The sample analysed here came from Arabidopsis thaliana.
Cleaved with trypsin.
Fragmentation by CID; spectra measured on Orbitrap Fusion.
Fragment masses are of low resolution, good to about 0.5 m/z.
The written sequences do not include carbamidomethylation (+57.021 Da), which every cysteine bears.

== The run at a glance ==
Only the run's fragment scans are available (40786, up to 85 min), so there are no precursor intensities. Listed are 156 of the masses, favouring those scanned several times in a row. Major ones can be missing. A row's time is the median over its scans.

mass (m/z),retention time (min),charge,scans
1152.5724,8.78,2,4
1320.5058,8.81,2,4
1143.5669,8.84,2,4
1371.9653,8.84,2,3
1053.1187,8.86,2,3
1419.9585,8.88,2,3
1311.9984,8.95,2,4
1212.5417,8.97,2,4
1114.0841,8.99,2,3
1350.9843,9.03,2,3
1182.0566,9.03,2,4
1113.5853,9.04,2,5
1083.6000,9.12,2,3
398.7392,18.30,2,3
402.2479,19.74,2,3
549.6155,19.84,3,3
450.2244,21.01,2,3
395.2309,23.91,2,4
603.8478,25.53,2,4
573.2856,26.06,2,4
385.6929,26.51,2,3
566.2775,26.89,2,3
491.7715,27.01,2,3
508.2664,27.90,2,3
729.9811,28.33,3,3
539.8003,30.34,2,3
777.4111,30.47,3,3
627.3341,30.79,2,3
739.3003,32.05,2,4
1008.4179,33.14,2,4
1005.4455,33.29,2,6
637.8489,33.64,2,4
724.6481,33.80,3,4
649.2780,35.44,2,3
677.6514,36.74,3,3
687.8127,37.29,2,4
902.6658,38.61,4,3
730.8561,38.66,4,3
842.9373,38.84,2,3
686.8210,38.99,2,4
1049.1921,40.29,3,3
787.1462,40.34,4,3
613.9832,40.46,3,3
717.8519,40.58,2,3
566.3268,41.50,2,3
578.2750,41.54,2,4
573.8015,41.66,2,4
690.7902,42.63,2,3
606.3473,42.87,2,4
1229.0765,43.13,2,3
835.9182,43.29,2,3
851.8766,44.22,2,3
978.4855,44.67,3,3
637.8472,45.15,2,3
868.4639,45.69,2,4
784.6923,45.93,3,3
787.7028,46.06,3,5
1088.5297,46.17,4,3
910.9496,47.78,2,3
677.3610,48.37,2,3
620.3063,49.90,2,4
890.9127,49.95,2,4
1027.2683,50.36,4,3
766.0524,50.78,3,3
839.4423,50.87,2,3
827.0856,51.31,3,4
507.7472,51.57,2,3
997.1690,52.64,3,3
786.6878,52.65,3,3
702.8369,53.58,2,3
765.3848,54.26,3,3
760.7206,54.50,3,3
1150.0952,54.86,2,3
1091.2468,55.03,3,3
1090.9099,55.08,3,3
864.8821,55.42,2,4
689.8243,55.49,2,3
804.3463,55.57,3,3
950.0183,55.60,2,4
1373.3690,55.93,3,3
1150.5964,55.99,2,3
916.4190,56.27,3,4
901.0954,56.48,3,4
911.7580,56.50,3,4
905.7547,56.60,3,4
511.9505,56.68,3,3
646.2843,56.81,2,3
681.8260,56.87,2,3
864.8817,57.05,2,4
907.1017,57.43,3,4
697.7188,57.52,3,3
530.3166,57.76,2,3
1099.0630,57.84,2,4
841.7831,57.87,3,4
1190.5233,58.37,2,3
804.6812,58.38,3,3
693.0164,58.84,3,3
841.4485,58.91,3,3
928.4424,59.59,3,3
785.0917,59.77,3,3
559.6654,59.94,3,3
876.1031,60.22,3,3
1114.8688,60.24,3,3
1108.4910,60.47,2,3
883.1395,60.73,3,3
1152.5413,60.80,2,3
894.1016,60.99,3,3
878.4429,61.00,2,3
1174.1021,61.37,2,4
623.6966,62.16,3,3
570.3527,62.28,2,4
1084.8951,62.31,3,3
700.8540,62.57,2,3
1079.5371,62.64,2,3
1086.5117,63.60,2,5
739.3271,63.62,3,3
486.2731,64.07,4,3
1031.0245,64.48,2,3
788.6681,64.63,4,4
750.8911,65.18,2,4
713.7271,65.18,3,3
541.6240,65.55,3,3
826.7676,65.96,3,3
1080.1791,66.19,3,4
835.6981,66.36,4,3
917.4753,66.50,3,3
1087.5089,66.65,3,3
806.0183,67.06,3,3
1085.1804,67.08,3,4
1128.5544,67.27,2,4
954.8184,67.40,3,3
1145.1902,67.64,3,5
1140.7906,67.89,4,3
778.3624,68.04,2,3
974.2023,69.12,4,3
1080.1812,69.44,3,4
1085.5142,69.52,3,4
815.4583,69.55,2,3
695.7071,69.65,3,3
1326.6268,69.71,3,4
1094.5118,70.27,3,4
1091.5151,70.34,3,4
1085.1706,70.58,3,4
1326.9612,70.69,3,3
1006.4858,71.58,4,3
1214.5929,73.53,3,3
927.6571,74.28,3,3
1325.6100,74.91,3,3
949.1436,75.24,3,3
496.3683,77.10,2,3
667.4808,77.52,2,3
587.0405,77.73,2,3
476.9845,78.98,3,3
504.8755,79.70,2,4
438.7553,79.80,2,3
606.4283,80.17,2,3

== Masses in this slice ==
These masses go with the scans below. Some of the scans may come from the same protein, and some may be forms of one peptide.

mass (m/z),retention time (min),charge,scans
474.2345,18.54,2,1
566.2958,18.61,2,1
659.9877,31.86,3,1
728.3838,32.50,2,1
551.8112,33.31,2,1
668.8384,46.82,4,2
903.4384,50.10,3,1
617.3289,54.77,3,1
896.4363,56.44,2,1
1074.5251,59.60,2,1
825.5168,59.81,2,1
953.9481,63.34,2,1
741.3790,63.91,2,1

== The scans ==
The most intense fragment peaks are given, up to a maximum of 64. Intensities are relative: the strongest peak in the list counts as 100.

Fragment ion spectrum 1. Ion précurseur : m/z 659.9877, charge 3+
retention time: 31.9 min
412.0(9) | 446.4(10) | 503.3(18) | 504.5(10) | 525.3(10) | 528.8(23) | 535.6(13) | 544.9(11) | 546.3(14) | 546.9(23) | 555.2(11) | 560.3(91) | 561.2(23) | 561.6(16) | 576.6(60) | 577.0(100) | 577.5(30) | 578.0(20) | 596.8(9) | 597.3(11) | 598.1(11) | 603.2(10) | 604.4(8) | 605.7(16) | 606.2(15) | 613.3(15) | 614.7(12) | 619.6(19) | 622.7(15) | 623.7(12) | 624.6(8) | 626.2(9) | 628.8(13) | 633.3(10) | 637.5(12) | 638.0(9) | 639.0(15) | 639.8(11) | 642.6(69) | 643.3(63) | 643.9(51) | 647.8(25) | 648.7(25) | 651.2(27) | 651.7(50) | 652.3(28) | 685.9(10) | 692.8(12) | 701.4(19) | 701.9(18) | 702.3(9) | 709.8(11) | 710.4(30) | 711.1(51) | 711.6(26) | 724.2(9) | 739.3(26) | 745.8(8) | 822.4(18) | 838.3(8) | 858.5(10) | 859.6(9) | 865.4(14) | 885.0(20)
Interpreted peaks: y4 (446.4); y8 (822.4); y12++ (651.7); y14++ +ST (745.8)
Proposed peptide: ATEADSTFFSVSSSDLVSK, moderate
From: Protein SUPPRESSOR OF K(+) TRANSPORT GROWTH DEFECT 1 (SKD1, Q9ZNT0), if the peptide is right

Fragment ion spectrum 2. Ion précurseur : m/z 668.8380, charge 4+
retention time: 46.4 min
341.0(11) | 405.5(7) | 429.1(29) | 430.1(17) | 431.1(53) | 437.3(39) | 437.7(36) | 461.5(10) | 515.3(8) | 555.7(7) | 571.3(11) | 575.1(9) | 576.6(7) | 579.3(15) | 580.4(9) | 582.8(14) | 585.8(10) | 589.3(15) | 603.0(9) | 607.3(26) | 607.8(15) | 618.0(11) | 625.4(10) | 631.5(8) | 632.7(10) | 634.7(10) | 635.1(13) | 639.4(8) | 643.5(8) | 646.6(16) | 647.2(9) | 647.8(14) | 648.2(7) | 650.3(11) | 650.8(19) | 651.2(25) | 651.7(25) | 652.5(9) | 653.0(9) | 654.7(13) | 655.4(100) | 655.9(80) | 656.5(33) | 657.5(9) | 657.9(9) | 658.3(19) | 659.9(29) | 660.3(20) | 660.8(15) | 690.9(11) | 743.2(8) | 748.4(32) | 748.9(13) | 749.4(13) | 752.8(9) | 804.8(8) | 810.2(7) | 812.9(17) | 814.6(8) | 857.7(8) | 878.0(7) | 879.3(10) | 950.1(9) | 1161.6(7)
Interpreted peaks: y5 (607.3); y12++ (655.4); y12+++ (437.3); y13++ +A (690.9); y14++ +D (748.4); y15++ +E (812.9); b5 (571.3); b6 +S (658.3); b23+++ (814.6); b11++ or y5-H2O (589.3); b12++ or y12-H2O++ (646.6)
Proposed peptide: KPSEESVSGFEDAPPPVKPSFIDGR, strong
From: Polyadenylate-binding protein-interacting protein 3 (CID3, Q8L793)

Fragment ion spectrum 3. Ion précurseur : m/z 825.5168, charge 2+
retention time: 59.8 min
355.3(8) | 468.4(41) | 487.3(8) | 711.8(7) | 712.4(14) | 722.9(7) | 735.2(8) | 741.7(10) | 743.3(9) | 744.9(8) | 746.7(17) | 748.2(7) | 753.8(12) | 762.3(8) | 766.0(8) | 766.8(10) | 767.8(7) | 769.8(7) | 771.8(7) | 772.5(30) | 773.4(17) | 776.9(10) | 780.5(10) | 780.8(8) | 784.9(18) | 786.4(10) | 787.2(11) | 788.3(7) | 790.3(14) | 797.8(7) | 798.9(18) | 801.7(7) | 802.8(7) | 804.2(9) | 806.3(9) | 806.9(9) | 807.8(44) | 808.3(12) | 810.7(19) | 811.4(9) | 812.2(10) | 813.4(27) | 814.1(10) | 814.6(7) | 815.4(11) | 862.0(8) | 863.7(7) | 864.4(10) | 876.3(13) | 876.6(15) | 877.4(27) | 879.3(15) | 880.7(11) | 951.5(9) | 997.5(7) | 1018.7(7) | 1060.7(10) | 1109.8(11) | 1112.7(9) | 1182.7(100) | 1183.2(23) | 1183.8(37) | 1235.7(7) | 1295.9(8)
Interpreted peaks: y11 (1182.7); y12 +I (1295.9); y13++ +K (712.4); b3 +LLK (355.3); b4 +I (468.4); b8 (880.7); y9-NH3 (997.5); b8-NH3 (863.7)
Proposed peptide: LLKIPADELVQVIAK, strong
From: Polyadenylate-binding protein-interacting protein 3 (CID3, Q8L793)

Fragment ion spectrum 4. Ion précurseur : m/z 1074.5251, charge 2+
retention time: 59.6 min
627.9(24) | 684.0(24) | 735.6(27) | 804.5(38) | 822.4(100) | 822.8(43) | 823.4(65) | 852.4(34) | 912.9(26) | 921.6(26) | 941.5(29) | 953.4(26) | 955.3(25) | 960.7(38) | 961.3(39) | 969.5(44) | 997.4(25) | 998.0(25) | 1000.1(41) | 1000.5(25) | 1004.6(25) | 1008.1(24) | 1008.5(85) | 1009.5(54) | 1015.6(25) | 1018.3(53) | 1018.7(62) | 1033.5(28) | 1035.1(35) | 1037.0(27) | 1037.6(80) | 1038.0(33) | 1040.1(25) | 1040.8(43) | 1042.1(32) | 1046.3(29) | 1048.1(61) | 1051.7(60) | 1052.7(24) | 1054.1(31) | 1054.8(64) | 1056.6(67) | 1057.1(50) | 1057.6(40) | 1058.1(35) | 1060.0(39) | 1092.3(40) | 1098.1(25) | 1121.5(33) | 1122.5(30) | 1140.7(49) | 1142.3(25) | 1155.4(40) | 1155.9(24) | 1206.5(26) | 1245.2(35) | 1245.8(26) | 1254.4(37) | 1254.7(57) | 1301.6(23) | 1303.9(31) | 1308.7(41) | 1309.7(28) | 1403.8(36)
Interpreted peaks: y7 (735.6); y8 +S (822.4); y9 +V (921.6); y10 +S (1008.5); y11 +F (1155.4); y13 +TF (1403.8); b11 (1140.7); y10 M+1 (1009.5)
Proposed peptide: AVATEADSTFFSVSSSDLVSK, strong
From: Protein SUPPRESSOR OF K(+) TRANSPORT GROWTH DEFECT 1 (SKD1, Q9ZNT0)

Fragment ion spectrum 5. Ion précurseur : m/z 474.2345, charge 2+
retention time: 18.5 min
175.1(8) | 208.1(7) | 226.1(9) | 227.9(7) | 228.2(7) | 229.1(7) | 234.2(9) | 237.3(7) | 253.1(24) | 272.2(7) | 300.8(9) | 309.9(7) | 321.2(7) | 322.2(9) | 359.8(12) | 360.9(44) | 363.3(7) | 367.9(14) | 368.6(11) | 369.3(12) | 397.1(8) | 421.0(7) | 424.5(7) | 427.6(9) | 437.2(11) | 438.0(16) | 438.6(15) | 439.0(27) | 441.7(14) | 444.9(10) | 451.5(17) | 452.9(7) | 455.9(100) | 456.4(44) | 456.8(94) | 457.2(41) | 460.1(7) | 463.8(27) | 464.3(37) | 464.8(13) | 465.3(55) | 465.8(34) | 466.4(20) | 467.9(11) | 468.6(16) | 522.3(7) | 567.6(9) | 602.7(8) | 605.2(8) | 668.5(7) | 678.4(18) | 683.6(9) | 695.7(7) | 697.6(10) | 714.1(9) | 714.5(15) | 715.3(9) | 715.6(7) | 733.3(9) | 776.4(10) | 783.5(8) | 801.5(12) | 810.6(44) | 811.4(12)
Interpreted peaks: y2 +SK (234.2); y5 +GLY (567.6); y6 +Q (695.7); y7 +D (810.6); b2 +HD (253.1); b6 (714.5); b7 +S (801.5); b3-H2O (363.3); b7-H2O (783.5); p-H2O++ (465.3); y7 M+1 (811.4)
Proposed peptide: HDQGLYSK, very strong
From: Polyadenylate-binding protein-interacting protein 11 (CID11, Q9LPI5)

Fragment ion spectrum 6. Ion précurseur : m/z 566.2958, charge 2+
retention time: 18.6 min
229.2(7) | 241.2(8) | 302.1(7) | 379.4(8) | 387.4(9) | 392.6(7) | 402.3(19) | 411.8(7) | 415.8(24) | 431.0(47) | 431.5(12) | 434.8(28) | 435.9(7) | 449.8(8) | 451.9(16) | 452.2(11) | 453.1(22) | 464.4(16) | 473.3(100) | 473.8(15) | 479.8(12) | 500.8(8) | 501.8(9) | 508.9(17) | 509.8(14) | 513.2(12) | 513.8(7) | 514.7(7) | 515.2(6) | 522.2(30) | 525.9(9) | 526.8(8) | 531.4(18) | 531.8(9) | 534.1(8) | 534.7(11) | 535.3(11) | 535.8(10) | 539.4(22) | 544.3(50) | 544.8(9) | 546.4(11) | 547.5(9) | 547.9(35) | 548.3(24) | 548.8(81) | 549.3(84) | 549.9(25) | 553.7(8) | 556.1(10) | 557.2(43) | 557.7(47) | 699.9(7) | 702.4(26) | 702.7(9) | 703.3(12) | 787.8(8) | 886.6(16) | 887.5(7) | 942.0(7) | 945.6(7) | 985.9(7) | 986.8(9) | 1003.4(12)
Interpreted peaks: y4 (402.3); y5 +H (539.4); y6 +Y (702.4); y7++ +K (415.8); y8 +D (945.6); y8++ (473.3); b3 +ADD (302.1); y2-NH3 (229.2); p-H2O++ (557.7)
Proposed peptide: ADDKYHGVVK, very strong
From: 1-deoxy-D-xylulose-5-phosphate synthase, chloroplastic (DXS, Q38854)

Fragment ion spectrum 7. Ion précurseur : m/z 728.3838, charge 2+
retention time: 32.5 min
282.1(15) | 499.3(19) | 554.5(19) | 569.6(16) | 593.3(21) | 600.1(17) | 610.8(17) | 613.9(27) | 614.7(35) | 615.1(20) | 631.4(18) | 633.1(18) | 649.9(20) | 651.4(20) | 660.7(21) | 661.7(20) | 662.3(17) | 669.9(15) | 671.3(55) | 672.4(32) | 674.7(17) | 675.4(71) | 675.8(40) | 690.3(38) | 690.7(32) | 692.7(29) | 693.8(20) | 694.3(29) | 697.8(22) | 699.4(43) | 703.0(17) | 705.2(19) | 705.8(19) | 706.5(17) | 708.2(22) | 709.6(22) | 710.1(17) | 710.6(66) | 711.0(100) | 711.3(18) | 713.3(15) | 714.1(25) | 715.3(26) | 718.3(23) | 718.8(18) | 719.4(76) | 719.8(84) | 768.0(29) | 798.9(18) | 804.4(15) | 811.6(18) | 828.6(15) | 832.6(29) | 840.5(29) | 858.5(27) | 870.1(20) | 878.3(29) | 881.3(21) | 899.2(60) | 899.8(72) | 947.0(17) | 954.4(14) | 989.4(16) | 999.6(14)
Interpreted peaks: y7 (858.5); y11++ (651.4); b7 (711.3); b8 +E (840.5); b7-NH3 (694.3); p-H2O++ (719.8)
Proposed peptide: GPGTRELEEQALR, strong
From: Polyadenylate-binding protein-interacting protein 3 (CID3, Q8L793)

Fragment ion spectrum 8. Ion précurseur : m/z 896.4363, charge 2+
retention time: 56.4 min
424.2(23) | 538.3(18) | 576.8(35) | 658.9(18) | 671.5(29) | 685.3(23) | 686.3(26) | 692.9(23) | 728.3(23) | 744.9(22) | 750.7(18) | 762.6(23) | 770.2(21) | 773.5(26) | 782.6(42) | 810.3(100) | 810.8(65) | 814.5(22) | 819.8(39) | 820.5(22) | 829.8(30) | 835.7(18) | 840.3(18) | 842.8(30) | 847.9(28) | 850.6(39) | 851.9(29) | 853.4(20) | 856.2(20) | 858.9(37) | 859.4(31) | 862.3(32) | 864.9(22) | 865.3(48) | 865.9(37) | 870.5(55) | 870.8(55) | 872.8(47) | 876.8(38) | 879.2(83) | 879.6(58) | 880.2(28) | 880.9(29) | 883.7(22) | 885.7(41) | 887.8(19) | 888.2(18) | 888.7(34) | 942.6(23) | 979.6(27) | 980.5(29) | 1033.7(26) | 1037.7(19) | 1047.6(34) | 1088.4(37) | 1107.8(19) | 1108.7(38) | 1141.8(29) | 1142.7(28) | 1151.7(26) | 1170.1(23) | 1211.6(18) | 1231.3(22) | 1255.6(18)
Interpreted peaks: y7 (850.6); y8 +E (979.6); y9 +K (1107.8); y12++ +SNF (728.3); y13++ +Y (810.3); b3 +(ac)-MYS (424.2); b5 +NF (685.3); b7 +KE (942.6); y4 or b4 (538.3)
Proposed peptide: (ac)-MYSNFKEQAIEYVK, strong
From: Protein SUPPRESSOR OF K(+) TRANSPORT GROWTH DEFECT 1 (SKD1, Q9ZNT0)

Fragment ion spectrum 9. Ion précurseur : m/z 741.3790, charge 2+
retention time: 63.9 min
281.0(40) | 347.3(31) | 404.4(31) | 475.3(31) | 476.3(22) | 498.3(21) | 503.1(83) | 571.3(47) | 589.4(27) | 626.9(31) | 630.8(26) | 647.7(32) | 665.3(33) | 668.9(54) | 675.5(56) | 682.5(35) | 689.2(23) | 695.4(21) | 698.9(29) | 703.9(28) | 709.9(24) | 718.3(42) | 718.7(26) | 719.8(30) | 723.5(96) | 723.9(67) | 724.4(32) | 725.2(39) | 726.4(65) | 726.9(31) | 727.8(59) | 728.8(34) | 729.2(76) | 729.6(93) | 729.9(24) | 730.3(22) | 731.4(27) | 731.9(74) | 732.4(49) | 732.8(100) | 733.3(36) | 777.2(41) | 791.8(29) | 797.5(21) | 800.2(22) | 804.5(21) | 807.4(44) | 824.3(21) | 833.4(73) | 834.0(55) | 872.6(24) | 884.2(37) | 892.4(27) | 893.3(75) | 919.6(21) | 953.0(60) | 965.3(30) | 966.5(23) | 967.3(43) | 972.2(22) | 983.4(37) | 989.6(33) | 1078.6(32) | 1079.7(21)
Interpreted peaks: y4 (404.4); y5 +A (475.3); y7 +TV (675.5); y9 +FA (893.3); b6 (589.4); b8 +FA (807.4); b11 +TVA (1078.6); b6-H2O (571.3); p-H2O++ (732.8); b11 M+1 (1079.7)
Proposed peptide: (ac)-TTVSSAFATVAEGAK, strong
From: Protein PAL OF QUIRKY (POQ, Q9LF06)

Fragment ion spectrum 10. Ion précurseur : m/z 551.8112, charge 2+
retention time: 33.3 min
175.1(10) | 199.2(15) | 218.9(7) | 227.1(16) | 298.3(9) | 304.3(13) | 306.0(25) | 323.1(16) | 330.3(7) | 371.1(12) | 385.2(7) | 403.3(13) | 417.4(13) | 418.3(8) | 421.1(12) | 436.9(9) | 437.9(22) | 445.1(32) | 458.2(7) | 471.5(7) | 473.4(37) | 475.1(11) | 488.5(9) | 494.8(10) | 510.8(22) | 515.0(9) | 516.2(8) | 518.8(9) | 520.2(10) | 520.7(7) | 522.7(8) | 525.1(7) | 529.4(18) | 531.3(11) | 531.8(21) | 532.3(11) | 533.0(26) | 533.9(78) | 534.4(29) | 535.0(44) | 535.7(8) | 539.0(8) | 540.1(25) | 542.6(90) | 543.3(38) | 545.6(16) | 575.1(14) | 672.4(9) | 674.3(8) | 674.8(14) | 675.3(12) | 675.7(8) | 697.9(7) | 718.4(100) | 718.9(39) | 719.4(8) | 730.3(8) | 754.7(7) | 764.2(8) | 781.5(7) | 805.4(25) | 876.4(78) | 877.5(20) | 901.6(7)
Interpreted peaks: y4 (403.3); y7 +SDL (718.4); y8 +S (805.4); y9 +A (876.4); b2 +LL (227.1); b3 +A (298.3); a2 (199.2); p-H2O++ (542.6); y9 M+1 (877.5)
Proposed peptide: LLASSDLQGAK, very strong
From: At5g64360 (EIP9, Q9FMF3)

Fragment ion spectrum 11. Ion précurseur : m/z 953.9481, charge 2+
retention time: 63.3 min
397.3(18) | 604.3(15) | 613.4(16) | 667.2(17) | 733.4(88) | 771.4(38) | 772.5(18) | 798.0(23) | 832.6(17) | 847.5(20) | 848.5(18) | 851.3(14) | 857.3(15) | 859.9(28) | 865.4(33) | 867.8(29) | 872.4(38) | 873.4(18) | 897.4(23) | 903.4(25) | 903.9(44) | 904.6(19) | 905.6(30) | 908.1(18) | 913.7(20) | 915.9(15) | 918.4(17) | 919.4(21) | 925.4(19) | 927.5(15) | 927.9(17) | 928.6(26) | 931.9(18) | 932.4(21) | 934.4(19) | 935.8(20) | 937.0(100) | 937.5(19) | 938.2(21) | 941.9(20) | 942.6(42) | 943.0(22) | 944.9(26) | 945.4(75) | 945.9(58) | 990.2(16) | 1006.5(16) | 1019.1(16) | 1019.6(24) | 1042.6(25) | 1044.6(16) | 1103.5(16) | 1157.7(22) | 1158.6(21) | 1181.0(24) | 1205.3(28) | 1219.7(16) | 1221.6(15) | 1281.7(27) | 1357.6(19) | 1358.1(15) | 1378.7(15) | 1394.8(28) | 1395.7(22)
Interpreted peaks: y5 (613.4); y7 +SA (771.4); y8 +T (872.4); y9 +F (1019.6); y13 (1394.8); b5-NH3 (397.3); b8-NH3 or y6-NH3 (667.2); p-H2O++ (945.4); p-NH3++ (945.9); y7 M+1 (772.5); y8 M+1 (873.4); y13 M+1 (1395.7)
Proposed peptide: QGGNGVNGGFFTSAGSFFR, strong
From: Polyadenylate-binding protein-interacting protein 11 (CID11, Q9LPI5)

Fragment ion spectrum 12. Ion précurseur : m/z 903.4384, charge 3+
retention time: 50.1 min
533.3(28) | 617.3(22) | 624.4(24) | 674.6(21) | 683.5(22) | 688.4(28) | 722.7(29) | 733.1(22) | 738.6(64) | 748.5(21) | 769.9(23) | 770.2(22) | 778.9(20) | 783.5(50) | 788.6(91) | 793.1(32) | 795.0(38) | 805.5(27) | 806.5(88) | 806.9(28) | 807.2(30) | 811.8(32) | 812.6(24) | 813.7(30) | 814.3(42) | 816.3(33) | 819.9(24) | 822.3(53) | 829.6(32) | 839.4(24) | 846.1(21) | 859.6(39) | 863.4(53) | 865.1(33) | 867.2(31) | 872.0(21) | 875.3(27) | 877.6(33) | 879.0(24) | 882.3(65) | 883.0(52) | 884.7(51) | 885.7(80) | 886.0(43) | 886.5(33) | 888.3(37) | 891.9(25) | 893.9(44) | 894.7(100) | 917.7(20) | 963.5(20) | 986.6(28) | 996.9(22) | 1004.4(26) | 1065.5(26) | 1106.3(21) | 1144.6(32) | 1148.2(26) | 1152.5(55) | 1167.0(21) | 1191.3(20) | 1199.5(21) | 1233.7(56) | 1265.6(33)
Interpreted peaks: y11 (1065.5); y11++ (533.3); y12 +S (1152.5); y13 +L (1265.6); y15++ +PI (738.6); y16++ +L (795.0); b13 (1233.7); b15++ +PI (722.7); b16++ +L (778.9); b17++ +S (822.3); b16-H2O++ (769.9)
Proposed peptide: NSENSAASSASNLPILSPSSSGSLSSEK, weak
From: Polyadenylate-binding protein-interacting protein 3 (CID3, Q8L793), if the peptide is right

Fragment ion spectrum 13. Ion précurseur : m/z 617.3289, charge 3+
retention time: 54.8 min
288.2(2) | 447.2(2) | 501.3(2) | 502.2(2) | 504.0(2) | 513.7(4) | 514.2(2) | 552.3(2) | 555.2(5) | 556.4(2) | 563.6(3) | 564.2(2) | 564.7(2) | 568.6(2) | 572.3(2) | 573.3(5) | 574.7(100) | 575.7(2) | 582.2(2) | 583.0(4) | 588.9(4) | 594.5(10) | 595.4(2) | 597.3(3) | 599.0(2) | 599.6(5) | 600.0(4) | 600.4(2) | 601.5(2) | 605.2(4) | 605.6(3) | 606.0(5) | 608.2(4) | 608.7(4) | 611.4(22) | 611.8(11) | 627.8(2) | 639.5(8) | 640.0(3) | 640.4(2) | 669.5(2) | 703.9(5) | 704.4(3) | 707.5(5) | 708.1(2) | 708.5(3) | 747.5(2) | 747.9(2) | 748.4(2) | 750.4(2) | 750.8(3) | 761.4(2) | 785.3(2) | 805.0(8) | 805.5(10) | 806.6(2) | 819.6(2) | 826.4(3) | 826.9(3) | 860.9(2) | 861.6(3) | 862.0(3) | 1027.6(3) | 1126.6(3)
Interpreted peaks: y5 (594.5); y6 +I (707.5); y10++ (583.0); y11++ +L (639.5); y12++ +E (703.9); y14++ +SD (805.0); y15++ +L (861.6); y15+++ (574.7); b5 (573.3); b10++ (572.3); p-H2O+++ (611.4); y5 M+1 (595.4)
Proposed peptide: QLSDELRSDVIFNVSK, very strong
From: 1-deoxy-D-xylulose-5-phosphate synthase, chloroplastic (DXS, Q38854)

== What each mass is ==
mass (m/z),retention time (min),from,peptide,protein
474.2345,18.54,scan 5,HDQGLYSK,CID11
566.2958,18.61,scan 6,ADDKYHGVVK,DXS
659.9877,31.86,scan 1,ATEADSTFFSVSSSDLVSK (uncertain),"SKD1, if the peptide is right"
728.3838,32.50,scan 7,GPGTRELEEQALR,CID3
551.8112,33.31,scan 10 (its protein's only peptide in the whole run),LLASSDLQGAK,EIP9 (rests on one peptide)
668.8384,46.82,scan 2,KPSEESVSGFEDAPPPVKPSFIDGR,CID3
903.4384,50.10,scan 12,NSENSAASSASNLPILSPSSSGSLSSEK (uncertain),"CID3, if the peptide is right"
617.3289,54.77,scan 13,QLSDELRSDVIFNVSK,DXS
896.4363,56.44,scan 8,(ac)-MYSNFKEQAIEYVK,SKD1
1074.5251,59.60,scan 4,AVATEADSTFFSVSSSDLVSK,SKD1
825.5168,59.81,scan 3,LLKIPADELVQVIAK,CID3
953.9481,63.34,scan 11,QGGNGVNGGFFTSAGSFFR,CID11
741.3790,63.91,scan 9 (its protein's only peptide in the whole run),(ac)-TTVSSAFATVAEGAK,POQ (rests on one peptide)

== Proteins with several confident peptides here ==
- Scans 2, 3 and 7: 3 peptides of Polyadenylate-binding protein-interacting protein 3 (CID3, Q8L793). These scans cover residues 115-129, 223-235 and 390-414 of its 587 residues. Scan 12 may belong here too.
- Scans 4 and 8: 2 peptides of Protein SUPPRESSOR OF K(+) TRANSPORT GROWTH DEFECT 1 (SKD1, Q9ZNT0). These scans cover residues 1-14 and 184-204 of its 435 residues. Scan 1 may belong here too.
- Scans 5 and 11: 2 peptides of Polyadenylate-binding protein-interacting protein 11 (CID11, Q9LPI5). These scans cover residues 55-62 and 108-126 of its 358 residues.
- Scans 6 and 13: 2 peptides of 1-deoxy-D-xylulose-5-phosphate synthase, chloroplastic (DXS, Q38854). These scans cover residues 96-111 and 374-383 of its 717 residues.